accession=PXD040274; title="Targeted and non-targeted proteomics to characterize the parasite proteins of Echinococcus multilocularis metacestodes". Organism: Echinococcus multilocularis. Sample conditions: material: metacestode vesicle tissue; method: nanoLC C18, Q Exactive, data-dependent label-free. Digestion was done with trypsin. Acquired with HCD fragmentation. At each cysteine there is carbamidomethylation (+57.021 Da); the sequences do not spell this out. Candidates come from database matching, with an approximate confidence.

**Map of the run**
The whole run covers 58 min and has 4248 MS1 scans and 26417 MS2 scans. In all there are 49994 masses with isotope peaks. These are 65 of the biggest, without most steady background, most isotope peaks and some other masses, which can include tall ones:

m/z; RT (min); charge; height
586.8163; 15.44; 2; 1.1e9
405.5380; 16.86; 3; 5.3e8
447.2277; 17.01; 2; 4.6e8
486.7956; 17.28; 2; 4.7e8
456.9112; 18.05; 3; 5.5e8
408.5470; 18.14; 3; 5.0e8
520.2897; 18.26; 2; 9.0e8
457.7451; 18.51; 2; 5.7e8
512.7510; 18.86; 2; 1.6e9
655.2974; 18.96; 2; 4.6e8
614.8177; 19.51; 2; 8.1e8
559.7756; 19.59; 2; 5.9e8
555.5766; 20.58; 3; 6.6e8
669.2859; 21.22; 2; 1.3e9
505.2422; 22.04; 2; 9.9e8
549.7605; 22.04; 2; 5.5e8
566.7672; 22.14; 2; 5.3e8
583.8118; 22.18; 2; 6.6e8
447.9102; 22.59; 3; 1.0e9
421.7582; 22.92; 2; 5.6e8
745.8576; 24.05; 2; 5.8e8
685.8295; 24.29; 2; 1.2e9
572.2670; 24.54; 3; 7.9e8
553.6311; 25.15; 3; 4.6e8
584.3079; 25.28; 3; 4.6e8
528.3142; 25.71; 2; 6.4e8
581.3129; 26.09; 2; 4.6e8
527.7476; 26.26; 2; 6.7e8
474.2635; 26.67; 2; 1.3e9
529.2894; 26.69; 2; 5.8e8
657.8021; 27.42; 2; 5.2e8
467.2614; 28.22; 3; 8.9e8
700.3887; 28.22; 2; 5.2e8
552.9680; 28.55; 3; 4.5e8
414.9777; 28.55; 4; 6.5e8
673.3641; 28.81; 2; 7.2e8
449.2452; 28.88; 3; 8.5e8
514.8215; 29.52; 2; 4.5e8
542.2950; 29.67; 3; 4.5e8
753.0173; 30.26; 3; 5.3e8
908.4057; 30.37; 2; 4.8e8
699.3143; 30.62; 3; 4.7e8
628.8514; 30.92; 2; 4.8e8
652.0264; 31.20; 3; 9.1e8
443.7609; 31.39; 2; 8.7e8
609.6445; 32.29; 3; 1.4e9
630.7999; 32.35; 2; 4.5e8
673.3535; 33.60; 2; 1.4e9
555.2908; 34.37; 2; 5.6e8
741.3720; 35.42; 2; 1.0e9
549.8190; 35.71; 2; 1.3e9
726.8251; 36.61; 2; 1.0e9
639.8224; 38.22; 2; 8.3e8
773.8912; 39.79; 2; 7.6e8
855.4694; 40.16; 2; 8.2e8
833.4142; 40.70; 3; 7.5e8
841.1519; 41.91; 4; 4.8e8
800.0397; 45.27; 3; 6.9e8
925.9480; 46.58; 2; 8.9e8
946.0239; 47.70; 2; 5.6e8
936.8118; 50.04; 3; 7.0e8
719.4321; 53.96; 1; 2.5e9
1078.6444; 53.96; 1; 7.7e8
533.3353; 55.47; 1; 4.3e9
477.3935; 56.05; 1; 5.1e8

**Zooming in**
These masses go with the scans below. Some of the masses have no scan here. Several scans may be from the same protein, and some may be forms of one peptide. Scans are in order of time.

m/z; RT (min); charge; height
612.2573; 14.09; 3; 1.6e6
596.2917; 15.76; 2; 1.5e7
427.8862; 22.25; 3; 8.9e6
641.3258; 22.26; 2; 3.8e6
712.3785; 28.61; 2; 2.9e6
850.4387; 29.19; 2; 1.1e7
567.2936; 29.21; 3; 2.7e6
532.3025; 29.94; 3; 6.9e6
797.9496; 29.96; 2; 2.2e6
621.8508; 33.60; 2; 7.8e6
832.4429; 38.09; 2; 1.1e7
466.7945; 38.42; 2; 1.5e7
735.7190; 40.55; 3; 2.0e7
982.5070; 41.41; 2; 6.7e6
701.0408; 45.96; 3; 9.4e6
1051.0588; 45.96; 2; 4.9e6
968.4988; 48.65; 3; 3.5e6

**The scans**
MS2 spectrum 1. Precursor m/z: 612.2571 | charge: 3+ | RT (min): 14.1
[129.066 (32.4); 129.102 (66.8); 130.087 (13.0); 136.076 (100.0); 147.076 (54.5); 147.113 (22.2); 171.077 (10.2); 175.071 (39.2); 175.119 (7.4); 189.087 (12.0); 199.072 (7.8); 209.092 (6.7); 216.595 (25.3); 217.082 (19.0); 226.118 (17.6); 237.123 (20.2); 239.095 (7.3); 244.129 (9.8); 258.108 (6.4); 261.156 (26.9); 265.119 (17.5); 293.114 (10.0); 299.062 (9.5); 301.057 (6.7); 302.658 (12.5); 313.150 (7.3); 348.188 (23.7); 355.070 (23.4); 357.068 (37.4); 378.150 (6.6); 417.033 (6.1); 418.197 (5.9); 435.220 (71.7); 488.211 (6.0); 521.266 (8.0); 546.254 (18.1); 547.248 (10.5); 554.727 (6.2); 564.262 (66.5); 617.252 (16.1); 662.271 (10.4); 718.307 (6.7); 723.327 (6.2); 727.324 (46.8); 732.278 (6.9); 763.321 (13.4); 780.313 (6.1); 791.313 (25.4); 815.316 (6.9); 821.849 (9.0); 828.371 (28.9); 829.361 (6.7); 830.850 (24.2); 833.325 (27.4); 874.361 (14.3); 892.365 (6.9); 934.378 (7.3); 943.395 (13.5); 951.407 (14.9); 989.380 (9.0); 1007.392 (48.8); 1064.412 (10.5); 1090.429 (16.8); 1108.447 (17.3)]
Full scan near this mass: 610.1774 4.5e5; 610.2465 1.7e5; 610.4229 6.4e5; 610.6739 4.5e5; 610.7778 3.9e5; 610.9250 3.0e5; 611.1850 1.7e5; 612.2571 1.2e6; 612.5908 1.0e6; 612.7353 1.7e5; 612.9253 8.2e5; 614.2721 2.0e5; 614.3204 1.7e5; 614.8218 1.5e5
Peak identities: 136.076 = imm. Y, 435.220 = y4, 129.102 = y1-H2O, 564.262 = y5, 147.076 = a2, 1007.392 = b9, 727.324 = y6, 175.071 = b2, 828.371 = y7, 261.156 = y2, 791.313 = b7, 830.850 = y14++, 348.188 = y3, 147.113 = y1, 217.082 = TD internal, 546.254 = y5-H2O, 265.119 = b5-H2O++, 1108.447 = b10, 1090.429 = b10-H2O, 874.361 = y15++, 943.395 = y8, 763.321 = a7, 130.087 = y1-NH3, 189.087 = ST internal, 547.248 = b5, 662.271 = b6, 171.077 = ST-H2O internal, 293.114 = YE internal, 244.129 = y2-NH3, 989.380 = b9-H2O, 821.849 = y14-H2O++, 199.072 = TD-H2O internal, 892.365 = b8, 258.108 = b3-H2O, 554.727 = b10++, 488.211 = TDRD internal, 418.197 = y4-NH3
Best match: SSTDRDETDTYESSNK, very high
Protein: Microtubule actin cross linking factor 1 (EmuJ_000471500, A0A068Y5P3)

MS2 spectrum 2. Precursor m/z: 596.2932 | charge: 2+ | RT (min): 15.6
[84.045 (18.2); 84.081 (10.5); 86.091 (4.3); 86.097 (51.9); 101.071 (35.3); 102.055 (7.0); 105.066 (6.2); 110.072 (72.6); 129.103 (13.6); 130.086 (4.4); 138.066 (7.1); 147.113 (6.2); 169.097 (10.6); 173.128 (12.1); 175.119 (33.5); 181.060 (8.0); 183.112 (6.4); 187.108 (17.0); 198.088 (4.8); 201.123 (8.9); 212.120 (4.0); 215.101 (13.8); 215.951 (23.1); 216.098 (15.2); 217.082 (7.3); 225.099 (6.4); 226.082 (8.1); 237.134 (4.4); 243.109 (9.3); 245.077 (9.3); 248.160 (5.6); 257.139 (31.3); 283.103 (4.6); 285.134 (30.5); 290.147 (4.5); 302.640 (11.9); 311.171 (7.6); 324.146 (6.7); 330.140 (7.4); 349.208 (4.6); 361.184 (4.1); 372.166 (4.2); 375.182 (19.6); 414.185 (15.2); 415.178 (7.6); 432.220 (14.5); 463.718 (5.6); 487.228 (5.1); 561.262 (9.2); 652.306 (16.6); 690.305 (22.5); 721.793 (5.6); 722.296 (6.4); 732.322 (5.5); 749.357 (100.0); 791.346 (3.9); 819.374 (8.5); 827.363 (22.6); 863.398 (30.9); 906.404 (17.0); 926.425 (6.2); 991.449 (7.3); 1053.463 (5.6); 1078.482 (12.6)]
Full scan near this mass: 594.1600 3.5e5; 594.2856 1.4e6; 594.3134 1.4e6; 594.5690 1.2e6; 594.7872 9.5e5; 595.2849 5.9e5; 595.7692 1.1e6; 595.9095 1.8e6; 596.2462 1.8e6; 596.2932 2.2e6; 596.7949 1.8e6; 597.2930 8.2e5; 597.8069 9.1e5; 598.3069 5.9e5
Peak identities: 749.357 = y6, 86.097 = imm. L/I, 101.071 = imm. Q, 175.119 = y1, 863.398 = y7, 375.182 = y6++, 84.045 = imm. E-H2O, 652.306 = y5, 432.220 = y3, 1078.482 = y9, 173.128 = a2, 201.123 = b2, 311.171 = b3-H2O, 330.140 = SQN internal, 991.449 = y8, 102.055 = imm. E, 183.112 = b2-H2O, 487.228 = y8-H2O++
Best match: ISQNPGYQER, very high
Protein: Microtubule actin cross linking factor 1 (EmuJ_000471500, A0A068Y5P3)
Probable second peptide in the scan: HFSPEDETTK/2 at m/z 595.77, with 147.113 = y1, 248.160 = y2, 285.134 = b2, 349.208 = y3, 372.166 = b3, 819.374 = y7, 906.404 = y8

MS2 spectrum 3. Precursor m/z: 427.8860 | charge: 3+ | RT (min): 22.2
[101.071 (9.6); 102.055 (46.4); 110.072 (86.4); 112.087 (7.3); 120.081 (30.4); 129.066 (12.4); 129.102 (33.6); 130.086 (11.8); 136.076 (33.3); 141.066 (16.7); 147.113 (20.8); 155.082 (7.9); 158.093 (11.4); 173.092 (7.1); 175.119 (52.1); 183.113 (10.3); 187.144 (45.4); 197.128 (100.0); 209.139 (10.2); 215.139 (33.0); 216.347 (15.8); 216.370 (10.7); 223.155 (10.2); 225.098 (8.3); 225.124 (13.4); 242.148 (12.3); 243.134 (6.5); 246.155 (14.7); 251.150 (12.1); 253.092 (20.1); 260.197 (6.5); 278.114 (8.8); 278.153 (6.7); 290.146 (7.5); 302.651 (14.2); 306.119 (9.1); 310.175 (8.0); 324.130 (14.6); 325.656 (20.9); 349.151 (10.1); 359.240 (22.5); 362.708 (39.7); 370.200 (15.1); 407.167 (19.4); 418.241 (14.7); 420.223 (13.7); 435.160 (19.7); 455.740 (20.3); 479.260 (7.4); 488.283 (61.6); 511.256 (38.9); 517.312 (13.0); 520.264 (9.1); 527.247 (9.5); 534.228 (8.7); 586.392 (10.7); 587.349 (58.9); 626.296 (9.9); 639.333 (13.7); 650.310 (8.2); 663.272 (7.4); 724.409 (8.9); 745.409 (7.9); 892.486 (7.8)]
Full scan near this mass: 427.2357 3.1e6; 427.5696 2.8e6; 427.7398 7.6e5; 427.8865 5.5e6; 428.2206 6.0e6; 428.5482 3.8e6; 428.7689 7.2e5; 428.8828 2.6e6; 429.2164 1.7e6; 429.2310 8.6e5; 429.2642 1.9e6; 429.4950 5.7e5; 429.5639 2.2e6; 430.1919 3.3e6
Peak identities: 110.072 = imm. H, 488.283 = y4, 587.349 = y5, 175.119 = y1, 102.055 = a1, 362.708 = y6++, 511.256 = y9-H2O++, 215.139 = a2, 359.240 = y3, 455.740 = y8++, 253.092 = DH internal, 246.155 = y2, 324.130 = ADH internal, 420.223 = y7++, 225.124 = b2-H2O, 158.093 = y1-NH3, 520.264 = y9++, 724.409 = y6, 225.098 = DH-CO internal, 479.260 = HVEL internal, 112.087 = imm. R-NH3, 243.134 = b2
Best match: ELEADHVELAR, very high
Protein: Microtubule actin cross linking factor 1 (EmuJ_000471500, A0A068Y5P3)

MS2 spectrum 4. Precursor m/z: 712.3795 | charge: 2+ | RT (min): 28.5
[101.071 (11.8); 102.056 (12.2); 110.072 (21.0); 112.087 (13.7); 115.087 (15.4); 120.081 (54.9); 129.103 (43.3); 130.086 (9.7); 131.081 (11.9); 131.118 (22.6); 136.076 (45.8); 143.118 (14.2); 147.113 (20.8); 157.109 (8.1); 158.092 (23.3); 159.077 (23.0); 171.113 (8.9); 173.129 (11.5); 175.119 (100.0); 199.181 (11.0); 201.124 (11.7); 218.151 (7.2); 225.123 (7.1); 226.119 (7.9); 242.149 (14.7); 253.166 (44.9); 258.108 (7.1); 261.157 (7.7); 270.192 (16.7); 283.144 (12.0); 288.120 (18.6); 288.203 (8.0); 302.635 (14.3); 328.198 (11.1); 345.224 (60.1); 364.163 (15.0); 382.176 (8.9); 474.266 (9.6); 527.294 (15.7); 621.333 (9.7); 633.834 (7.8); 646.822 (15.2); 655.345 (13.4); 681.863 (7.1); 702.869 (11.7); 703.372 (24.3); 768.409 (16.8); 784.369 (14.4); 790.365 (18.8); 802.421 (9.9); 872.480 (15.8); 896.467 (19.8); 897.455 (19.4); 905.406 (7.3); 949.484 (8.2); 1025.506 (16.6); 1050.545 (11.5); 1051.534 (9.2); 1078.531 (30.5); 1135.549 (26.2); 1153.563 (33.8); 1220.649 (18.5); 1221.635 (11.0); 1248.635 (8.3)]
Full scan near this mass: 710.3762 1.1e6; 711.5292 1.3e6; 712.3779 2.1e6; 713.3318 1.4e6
Peak identities: 175.119 = y1, 345.224 = y3, 120.081 = imm. F, 253.166 = b2-NH3, 1153.563 = y9, 1078.531 = b8, 1135.549 = b9, 703.372 = p-NH3++, 158.092 = y1-NH3, 896.467 = y7, 1220.649 = a10, 768.409 = y6, 270.192 = b2, 1025.506 = y8, 527.294 = b4, 646.822 = y10-NH3++, 143.118 = GI-CO internal, 112.087 = imm. R-NH3, 655.345 = b5, 102.056 = imm. E, 101.071 = imm. Q, 702.869 = p-H2O++, 328.198 = y3-NH3, 802.421 = b6, 621.333 = y5, 474.266 = y4, 171.113 = GI internal, 1248.635 = b10, 949.484 = b7, 157.109 = y1-H2O, 288.203 = y2, 258.108 = QE internal
Best match: IRQEQFFEGIR at M+1, very high
Protein: Microtubule actin cross linking factor 1 (EmuJ_000471500, A0A068Y5P3)

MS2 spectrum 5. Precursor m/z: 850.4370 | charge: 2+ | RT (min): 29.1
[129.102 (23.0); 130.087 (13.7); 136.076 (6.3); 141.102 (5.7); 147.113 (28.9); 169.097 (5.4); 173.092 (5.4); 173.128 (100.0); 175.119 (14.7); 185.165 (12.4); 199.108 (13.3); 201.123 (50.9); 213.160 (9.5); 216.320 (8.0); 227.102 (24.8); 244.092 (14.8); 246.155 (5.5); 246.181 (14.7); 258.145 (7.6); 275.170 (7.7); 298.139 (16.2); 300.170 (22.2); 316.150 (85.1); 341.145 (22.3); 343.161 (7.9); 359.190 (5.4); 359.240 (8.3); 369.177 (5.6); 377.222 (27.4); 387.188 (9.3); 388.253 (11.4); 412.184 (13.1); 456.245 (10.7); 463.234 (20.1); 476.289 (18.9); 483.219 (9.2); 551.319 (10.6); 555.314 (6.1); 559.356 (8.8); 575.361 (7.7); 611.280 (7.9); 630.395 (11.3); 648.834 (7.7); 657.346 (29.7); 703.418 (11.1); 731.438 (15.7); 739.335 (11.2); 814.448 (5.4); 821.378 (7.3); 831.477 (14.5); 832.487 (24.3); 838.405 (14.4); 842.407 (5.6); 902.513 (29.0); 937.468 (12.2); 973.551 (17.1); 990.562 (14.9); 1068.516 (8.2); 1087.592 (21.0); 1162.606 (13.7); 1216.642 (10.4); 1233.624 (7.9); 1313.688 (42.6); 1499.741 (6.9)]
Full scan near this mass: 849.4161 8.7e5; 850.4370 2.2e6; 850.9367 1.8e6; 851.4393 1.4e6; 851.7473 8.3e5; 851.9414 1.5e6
Peak identities: 173.128 = a2, 316.150 = b3, 201.123 = b2, 1313.688 = y12, 657.346 = y12++, 902.513 = y8, 147.113 = y1, 377.222 = y3, 227.102 = PE internal, 129.102 = y1-H2O, 341.145 = PEN internal, 1087.592 = y10, 476.289 = y4, 973.551 = y9, 298.139 = b3-H2O, 244.092 = EN internal, 246.181 = y2, 831.477 = y7, 130.087 = y1-NH3, 199.108 = PE-CO internal, 412.184 = APEN internal, 703.418 = y6, 1216.642 = y11, 387.188 = b4, 483.219 = PENAA internal, 611.280 = PENAAQ internal, 575.361 = y5, 648.834 = y12-NH3++, 1499.741 = y14, 141.102 = AP-CO internal, 369.177 = b4-H2O, 359.190 = a4, 169.097 = AP internal, 814.448 = y7-NH3
Best match: TVDAPENAAQQVVMVK, very high
Protein: Microtubule actin cross linking factor 1 (EmuJ_000471500, A0A068Y5P3)

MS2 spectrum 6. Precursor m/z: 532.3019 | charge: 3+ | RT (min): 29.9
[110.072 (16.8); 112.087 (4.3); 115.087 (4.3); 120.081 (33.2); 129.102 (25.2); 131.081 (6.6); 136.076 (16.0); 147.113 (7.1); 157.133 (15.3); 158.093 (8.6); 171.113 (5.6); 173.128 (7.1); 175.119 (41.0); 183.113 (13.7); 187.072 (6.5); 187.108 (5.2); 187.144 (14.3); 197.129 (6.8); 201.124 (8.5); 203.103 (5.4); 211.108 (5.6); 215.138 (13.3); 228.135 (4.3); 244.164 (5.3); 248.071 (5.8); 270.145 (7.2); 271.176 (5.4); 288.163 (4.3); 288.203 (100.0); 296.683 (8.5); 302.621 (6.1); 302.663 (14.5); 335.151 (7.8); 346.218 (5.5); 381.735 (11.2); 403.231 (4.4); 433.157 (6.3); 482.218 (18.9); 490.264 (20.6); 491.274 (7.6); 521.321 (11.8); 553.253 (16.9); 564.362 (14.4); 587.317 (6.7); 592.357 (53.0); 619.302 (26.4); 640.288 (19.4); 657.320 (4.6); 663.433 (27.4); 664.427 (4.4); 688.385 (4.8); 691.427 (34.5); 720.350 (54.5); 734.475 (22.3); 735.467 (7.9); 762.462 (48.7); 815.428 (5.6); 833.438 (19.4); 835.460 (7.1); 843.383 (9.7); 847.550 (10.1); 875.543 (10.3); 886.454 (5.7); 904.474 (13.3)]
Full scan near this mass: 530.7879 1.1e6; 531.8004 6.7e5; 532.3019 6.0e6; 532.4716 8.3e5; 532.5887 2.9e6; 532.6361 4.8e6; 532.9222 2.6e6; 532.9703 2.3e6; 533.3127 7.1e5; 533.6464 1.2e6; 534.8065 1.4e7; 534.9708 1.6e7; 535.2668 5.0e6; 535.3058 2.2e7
Peak identities: 288.203 = y2, 720.350 = y6, 592.357 = b6, 762.462 = b8, 175.119 = y1, 691.427 = b7, 663.433 = a7, 619.302 = y5, 490.264 = y4, 833.438 = y7, 564.362 = a6, 187.144 = LT-CO internal, 904.474 = y8, 215.138 = LT internal, 521.321 = b5, 381.735 = b8++, 875.543 = b9, 847.550 = a9, 158.093 = y1-NH3, 296.683 = b6++, 197.129 = LT-H2O internal, 433.157 = TESD internal, 815.428 = y7-H2O, 171.113 = LG internal, 346.218 = b7++, 271.176 = y2-NH3, 403.231 = y3, 112.087 = imm. R-NH3, 228.135 = GAV internal
Best match: RPPLGAVALTESDIR, very high
Protein: Microtubule actin cross linking factor 1 (EmuJ_000471500, A0A068Y5P3)

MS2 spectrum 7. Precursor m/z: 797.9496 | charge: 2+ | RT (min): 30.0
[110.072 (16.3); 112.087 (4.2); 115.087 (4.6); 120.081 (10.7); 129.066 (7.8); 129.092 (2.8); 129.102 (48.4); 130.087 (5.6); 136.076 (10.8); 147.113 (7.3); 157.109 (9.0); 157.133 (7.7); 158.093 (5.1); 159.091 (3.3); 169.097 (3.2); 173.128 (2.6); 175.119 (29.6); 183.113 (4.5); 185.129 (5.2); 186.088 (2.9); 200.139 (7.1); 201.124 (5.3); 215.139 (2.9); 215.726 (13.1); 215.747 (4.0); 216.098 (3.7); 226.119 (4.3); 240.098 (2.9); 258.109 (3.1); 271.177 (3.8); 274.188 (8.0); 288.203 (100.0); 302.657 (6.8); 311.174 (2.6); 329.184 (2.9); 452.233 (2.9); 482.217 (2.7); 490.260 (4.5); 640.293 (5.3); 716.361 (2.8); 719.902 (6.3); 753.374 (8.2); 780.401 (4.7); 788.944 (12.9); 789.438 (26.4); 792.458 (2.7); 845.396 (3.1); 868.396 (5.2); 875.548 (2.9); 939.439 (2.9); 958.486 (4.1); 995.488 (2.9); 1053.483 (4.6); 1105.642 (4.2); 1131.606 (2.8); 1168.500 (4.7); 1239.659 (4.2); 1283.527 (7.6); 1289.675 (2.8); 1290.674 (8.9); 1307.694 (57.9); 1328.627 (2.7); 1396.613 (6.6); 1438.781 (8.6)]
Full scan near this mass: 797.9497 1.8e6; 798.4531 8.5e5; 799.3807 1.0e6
Same neutral mass as scan 6, in a different charge state and at about the same time. Shared peaks include that scan's b9, y1, y2 and y4.
Peak identities: 288.203 = y2, 1307.694 = b13, 175.119 = y1, 789.438 = p-NH3++, 788.944 = p-H2O++, 157.109 = y1-H2O, 1290.674 = b13-NH3, 1438.781 = y14, 129.066 = GA internal, 157.133 = AL-CO internal, 719.902 = y14++, 185.129 = AL internal, 158.093 = y1-NH3, 490.260 = y4, 112.087 = imm. R-NH3, 1105.642 = b11, 271.177 = y2-NH3, 215.139 = LT internal, 875.548 = b9, 1289.675 = b13-H2O, 1131.606 = y11
Best match: RPPLGAVALTESDIR, high
Protein: Microtubule actin cross linking factor 1 (EmuJ_000471500, A0A068Y5P3)

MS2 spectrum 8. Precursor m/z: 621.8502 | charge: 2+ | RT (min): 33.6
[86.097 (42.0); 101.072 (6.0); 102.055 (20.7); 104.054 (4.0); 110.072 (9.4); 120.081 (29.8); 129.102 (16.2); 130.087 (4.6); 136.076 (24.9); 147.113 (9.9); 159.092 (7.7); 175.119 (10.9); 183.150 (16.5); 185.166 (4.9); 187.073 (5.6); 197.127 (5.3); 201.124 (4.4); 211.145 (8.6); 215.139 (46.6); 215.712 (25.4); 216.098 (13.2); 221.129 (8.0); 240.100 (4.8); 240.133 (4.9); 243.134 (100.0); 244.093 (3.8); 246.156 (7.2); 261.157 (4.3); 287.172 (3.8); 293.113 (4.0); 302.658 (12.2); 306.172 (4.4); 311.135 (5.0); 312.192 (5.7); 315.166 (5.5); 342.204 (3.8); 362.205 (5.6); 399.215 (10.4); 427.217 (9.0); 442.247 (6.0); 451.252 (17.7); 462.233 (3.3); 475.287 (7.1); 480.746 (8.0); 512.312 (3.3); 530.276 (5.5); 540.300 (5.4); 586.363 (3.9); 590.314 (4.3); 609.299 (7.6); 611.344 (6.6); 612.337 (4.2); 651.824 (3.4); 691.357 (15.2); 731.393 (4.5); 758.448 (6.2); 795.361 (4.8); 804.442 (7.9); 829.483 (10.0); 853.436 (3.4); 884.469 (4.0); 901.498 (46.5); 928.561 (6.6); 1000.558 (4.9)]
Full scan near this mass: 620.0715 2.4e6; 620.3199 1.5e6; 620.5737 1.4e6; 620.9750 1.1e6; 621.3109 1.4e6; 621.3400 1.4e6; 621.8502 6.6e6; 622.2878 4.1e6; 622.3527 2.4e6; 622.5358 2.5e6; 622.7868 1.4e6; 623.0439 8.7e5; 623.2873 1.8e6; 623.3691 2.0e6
Peak identities: 243.134 = b2, 215.139 = a2, 901.498 = y8, 86.097 = imm. L/I, 102.055 = imm. E, 451.252 = y8++, 183.150 = PL-CO internal, 129.102 = y1-H2O, 691.357 = y6, 216.098 = TN internal, 147.113 = y1, 427.217 = PLTD internal, 211.145 = PL internal, 804.442 = y7, 475.287 = y4, 442.247 = y8-H2O++, 312.192 = PLT internal, 362.205 = y3, 540.300 = PLTDL internal, 197.127 = VP internal, 1000.558 = y9, 130.087 = y1-NH3, 590.314 = y5, 261.157 = y2, 884.469 = y8-NH3, 342.204 = b3
Best match: LEVPLTDLTNK, very high
Protein: Microtubule actin cross linking factor 1 (EmuJ_000471500, A0A068Y5P3)

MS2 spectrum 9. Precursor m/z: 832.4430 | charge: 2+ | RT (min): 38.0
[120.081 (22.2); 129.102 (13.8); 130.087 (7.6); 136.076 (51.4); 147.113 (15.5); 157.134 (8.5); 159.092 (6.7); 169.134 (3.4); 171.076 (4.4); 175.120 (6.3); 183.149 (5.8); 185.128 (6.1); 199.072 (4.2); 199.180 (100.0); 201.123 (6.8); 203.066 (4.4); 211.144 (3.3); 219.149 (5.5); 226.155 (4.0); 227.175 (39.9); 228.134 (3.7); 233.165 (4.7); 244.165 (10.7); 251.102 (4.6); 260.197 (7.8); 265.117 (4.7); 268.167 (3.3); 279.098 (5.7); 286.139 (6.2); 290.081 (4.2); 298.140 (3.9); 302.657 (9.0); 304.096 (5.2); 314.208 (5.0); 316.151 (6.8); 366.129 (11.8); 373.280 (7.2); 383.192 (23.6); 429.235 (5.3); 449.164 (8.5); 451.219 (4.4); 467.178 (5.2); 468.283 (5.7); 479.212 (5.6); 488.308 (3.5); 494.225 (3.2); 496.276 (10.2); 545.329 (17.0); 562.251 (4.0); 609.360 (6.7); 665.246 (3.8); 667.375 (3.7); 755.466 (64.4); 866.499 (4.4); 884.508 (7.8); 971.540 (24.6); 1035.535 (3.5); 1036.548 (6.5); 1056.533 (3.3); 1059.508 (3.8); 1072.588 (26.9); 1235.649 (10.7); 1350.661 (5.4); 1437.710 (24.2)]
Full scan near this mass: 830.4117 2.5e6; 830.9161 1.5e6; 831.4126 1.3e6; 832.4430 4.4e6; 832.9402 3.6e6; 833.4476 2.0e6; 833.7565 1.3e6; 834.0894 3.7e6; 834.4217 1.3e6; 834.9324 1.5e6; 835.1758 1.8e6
Peak identities: 199.180 = a2, 755.466 = y7, 136.076 = imm. Y, 227.175 = b2, 1072.588 = y10, 971.540 = y9, 1437.710 = y13, 383.192 = PIGD internal, 545.329 = y5, 147.113 = y1, 129.102 = y1-H2O, 366.129 = SDY internal, 1235.649 = y11, 496.276 = PIGDI internal, 884.508 = y8, 260.197 = y2, 130.087 = y1-NH3, 373.280 = y3, 316.151 = ISD internal, 201.123 = IS internal, 609.360 = PIGDIL internal, 286.139 = IGD internal, 183.149 = PI-CO internal, 279.098 = DY internal, 479.212 = ISDY internal, 429.235 = b4, 467.178 = SDYT internal, 314.208 = b3, 265.117 = YT internal, 251.102 = DY-CO internal, 866.499 = y8-H2O, 203.066 = SD internal, 298.140 = ISD-H2O internal, 488.308 = y4, 211.144 = PI internal, 268.167 = PIG internal
Best match: IISDYTSEPIGDILK, very high
Protein: Microtubule actin cross linking factor 1 (EmuJ_000471500, A0A068Y5P3)

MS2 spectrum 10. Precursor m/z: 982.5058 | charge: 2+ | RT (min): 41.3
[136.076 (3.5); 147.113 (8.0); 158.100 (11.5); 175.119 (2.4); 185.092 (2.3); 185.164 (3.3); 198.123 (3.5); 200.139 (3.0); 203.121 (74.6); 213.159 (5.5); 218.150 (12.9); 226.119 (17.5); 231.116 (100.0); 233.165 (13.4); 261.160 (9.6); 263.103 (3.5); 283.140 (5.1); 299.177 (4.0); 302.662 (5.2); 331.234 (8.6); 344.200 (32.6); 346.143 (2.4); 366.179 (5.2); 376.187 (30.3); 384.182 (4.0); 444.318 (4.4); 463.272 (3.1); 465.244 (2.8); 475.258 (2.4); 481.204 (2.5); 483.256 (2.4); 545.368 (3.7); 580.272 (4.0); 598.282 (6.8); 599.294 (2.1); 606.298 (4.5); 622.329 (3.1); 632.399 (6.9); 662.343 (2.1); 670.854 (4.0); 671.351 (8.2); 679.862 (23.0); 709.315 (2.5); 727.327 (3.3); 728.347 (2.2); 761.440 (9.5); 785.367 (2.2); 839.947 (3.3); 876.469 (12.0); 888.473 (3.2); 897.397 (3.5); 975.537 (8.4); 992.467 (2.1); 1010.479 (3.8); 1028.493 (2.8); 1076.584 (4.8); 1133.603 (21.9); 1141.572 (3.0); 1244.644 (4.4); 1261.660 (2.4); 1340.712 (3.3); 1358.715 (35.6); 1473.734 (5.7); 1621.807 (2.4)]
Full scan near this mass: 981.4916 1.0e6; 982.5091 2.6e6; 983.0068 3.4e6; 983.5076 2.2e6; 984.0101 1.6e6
Peak identities: 231.116 = b2, 203.121 = a2, 1358.715 = y13, 344.200 = b3, 376.187 = LFD internal, 679.862 = y13++, 1133.603 = y11, 226.119 = PQ internal, 233.165 = LF-CO internal, 218.150 = y2, 876.469 = y8, 261.160 = LF internal, 761.440 = y7, 331.234 = y3, 975.537 = y9, 671.351 = y13-NH3++, 147.113 = y1, 632.399 = y6, 598.282 = PQGTVD internal, 1473.734 = y14, 213.159 = VL internal, 283.140 = PQG internal, 1076.584 = y10, 606.298 = b5, 444.318 = y4, 1244.644 = y12-NH3, 670.854 = y13-H2O++, 545.368 = y5, 198.123 = PQ-CO internal, 263.103 = FD internal, 185.164 = VL-CO internal, 1340.712 = y13-H2O, 622.329 = y12-H2O++, 200.139 = y2-H2O, 475.258 = VLFD internal, 1261.660 = y12, 483.256 = PQGTV internal
Best match: MVLFDPQGTVDESTLLAK, very high
Protein: Microtubule actin cross linking factor 1 (EmuJ_000471500, A0A068Y5P3)

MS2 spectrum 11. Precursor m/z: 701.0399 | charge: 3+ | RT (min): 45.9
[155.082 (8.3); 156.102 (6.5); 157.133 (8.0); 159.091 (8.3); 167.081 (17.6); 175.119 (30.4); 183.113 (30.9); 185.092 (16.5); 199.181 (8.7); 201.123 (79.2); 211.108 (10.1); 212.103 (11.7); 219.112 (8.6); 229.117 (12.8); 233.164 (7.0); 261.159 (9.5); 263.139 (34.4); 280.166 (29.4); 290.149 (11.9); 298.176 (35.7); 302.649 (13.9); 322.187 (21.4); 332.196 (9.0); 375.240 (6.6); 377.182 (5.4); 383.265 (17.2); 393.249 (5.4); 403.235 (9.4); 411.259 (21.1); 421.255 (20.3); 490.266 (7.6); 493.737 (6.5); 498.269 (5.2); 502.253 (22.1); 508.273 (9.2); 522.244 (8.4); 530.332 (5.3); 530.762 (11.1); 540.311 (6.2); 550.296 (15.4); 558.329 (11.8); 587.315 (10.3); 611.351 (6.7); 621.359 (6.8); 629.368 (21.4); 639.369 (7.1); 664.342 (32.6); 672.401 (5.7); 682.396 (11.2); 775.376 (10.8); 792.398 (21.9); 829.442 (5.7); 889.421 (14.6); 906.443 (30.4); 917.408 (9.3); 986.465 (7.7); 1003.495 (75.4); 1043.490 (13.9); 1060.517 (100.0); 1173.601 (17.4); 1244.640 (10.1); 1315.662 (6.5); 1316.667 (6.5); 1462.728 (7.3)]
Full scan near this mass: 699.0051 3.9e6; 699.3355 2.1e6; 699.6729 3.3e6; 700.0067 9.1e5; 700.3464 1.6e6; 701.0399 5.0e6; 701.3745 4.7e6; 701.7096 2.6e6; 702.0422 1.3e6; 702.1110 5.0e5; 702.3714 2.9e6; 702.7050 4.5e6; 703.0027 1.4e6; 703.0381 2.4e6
Peak identities: 1060.517 = y9, 201.123 = a2, 1003.495 = y8, 298.176 = a3, 664.342 = y5, 175.119 = y1, 906.443 = y7, 502.253 = y8++, 792.398 = y6, 629.368 = PSLIFA internal, 322.187 = y2, 411.259 = PSLI internal, 421.255 = y3, 167.081 = PS-H2O internal, 1173.601 = y10, 185.092 = PS internal, 550.296 = y4, 889.421 = y7-NH3, 1043.490 = y9-NH3, 229.117 = b2, 290.149 = FAA internal, 558.329 = PSLIF internal, 212.103 = PN internal, 530.762 = y9++, 775.376 = y6-NH3, 1244.640 = y11, 211.108 = b2-H2O, 261.159 = IF internal, 403.235 = IFAA internal, 508.273 = b5-H2O, 332.196 = IFA internal, 219.112 = FA internal, 522.244 = y9-NH3++, 155.082 = GP internal, 986.465 = y8-NH3, 1462.728 = y13, 639.369 = b6, 233.164 = IF-CO internal, 621.359 = b6-H2O, 1316.667 = y12 M+1, 493.737 = y8-NH3++, 1315.662 = y12
Best match: EVPSLIFAAIGPNQNEVFR, very high
Protein: Microtubule actin cross linking factor 1 (EmuJ_000471500, A0A068Y5P3)

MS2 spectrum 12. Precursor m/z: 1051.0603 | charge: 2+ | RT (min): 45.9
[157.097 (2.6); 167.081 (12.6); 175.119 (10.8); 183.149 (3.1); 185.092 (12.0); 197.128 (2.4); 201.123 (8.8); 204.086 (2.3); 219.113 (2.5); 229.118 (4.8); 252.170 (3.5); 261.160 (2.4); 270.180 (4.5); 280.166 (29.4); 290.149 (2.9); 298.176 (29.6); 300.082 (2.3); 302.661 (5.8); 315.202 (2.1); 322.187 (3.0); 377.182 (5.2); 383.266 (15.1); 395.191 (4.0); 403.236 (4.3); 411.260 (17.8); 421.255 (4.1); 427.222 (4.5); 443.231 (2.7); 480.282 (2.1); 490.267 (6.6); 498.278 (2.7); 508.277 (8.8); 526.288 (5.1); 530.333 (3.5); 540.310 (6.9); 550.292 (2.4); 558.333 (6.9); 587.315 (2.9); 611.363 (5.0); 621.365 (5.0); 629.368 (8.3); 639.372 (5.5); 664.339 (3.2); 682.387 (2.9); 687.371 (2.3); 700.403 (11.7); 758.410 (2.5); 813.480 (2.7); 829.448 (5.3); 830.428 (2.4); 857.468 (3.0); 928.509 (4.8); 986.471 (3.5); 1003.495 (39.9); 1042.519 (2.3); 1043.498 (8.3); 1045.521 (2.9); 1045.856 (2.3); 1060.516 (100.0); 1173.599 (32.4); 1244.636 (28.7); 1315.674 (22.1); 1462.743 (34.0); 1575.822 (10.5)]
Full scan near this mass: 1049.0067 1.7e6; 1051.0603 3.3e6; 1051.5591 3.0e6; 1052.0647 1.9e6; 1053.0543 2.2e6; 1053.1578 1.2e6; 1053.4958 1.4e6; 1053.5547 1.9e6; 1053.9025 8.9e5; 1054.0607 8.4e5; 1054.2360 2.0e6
The same neutral mass as scan 11, in a different charge state and at about the same time. Shared peaks include that scan's y4, y5, y8, y9, y10, y11, y12 and y13.
Peak identities: 1060.516 = y9, 1003.495 = y8, 1462.743 = y13, 1173.599 = y10, 298.176 = a3, 1244.636 = y11, 1315.674 = y12, 411.260 = PSLI internal, 167.081 = PS-H2O internal, 185.092 = PS internal, 175.119 = y1, 1575.822 = y14, 201.123 = a2, 508.277 = b5-H2O, 1043.498 = y9-NH3, 629.368 = PSLIFA internal, 639.372 = b6, 526.288 = b5, 621.365 = b6-H2O, 229.118 = b2, 928.509 = b9, 403.236 = IFAA internal, 421.255 = y3, 395.191 = b4-H2O, 986.471 = y8-NH3, 664.339 = y5, 322.187 = y2, 857.468 = b8, 290.149 = FAA internal, 157.097 = PS-CO internal, 219.113 = FA internal, 197.128 = VP internal, 261.160 = IF internal, 550.292 = y4
Best match: EVPSLIFAAIGPNQNEVFR, very high
Protein: Microtubule actin cross linking factor 1 (EmuJ_000471500, A0A068Y5P3)

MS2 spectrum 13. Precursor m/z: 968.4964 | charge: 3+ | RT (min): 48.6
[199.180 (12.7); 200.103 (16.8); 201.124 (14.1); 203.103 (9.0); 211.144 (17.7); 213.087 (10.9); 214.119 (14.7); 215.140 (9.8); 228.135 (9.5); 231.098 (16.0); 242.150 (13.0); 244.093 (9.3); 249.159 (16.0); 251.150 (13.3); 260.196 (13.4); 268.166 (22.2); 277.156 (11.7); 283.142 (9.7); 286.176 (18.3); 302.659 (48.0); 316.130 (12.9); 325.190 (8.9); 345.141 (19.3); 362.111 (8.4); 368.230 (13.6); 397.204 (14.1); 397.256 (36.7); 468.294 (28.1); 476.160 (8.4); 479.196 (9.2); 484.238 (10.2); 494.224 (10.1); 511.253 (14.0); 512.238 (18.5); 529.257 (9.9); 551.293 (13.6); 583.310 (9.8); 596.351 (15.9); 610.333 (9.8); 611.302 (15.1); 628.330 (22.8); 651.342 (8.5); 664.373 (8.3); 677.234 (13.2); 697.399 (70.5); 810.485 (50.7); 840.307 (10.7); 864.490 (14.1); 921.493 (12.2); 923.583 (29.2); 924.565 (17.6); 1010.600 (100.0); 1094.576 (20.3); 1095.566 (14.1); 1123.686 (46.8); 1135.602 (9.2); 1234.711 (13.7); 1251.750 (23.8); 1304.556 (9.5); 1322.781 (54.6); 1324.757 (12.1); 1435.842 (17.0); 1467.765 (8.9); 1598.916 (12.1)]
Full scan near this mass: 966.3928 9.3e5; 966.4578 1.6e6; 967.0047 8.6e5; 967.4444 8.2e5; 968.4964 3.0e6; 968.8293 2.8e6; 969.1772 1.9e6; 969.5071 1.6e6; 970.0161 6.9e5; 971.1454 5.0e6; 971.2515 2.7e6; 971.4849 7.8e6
Peak identities: 1010.600 = y9, 697.399 = y6, 1322.781 = y12, 810.485 = y7, 1123.686 = y10, 397.256 = y3, 468.294 = y4, 1251.750 = y11, 628.330 = b6, 268.166 = b3-H2O, 345.141 = TEN internal, 512.238 = b5-NH3, 286.176 = b3, 200.103 = AQ internal, 231.098 = TE internal, 249.159 = YI-CO internal, 596.351 = y5, 611.302 = b6-NH3, 214.119 = NV internal, 201.124 = LS internal, 397.204 = b4-H2O, 864.490 = y15++, 511.253 = b5-H2O, 1234.711 = y11-NH3, 260.196 = y2, 251.150 = HL internal, 242.150 = QL internal, 316.130 = WE internal, 1598.916 = y14, 277.156 = YI internal, 213.087 = TE-H2O internal, 529.257 = b5, 215.140 = LT internal, 1304.556 = b11, 244.093 = EN internal, 479.196 = WEY internal, 203.103 = TE-CO internal, 476.160 = CWE internal, 362.111 = NSC internal
Best match: ALTENVNSCWEYIAQLSLITQAHLK at M+1, very high
Protein: Microtubule actin cross linking factor 1 (EmuJ_000471500, A0A068Y5P3)

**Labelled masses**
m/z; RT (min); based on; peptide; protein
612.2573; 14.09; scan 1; SSTDRDETDTYESSNK; Microtubule actin cross linking factor 1 (A0A068Y5P3)
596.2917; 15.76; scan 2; ISQNPGYQER; Microtubule actin cross linking factor 1 (A0A068Y5P3)
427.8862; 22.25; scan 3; ELEADHVELAR; Microtubule actin cross linking factor 1 (A0A068Y5P3)
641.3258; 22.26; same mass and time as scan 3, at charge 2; ELEADHVELAR; Microtubule actin cross linking factor 1 (A0A068Y5P3)
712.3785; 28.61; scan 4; IRQEQFFEGIR at M+1; Microtubule actin cross linking factor 1 (A0A068Y5P3)
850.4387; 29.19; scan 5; TVDAPENAAQQVVMVK; Microtubule actin cross linking factor 1 (A0A068Y5P3)
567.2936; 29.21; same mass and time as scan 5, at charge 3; TVDAPENAAQQVVMVK; Microtubule actin cross linking factor 1 (A0A068Y5P3)
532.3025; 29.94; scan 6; RPPLGAVALTESDIR; Microtubule actin cross linking factor 1 (A0A068Y5P3)
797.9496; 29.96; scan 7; RPPLGAVALTESDIR; Microtubule actin cross linking factor 1 (A0A068Y5P3)
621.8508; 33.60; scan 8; LEVPLTDLTNK; Microtubule actin cross linking factor 1 (A0A068Y5P3)
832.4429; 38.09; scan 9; IISDYTSEPIGDILK; Microtubule actin cross linking factor 1 (A0A068Y5P3)
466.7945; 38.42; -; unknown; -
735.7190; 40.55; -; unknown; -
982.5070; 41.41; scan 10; MVLFDPQGTVDESTLLAK; Microtubule actin cross linking factor 1 (A0A068Y5P3)
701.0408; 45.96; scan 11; EVPSLIFAAIGPNQNEVFR; Microtubule actin cross linking factor 1 (A0A068Y5P3)
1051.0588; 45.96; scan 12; EVPSLIFAAIGPNQNEVFR; Microtubule actin cross linking factor 1 (A0A068Y5P3)
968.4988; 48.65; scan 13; ALTENVNSCWEYIAQLSLITQAHLK at M+1; Microtubule actin cross linking factor 1 (A0A068Y5P3)

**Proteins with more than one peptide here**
- Scans 1, 2, 3, 4, 5, 6, 7, 8, 9, 10, 11, 12 and 13: 11 peptides of Microtubule actin cross linking factor 1 (EmuJ_000471500, A0A068Y5P3). These scans cover residues 36-46, 52-61, 89-99, 122-146, 176-204, 234-249, 288-306, 394-408, 490-504 and 523-538 of its 3441 residues.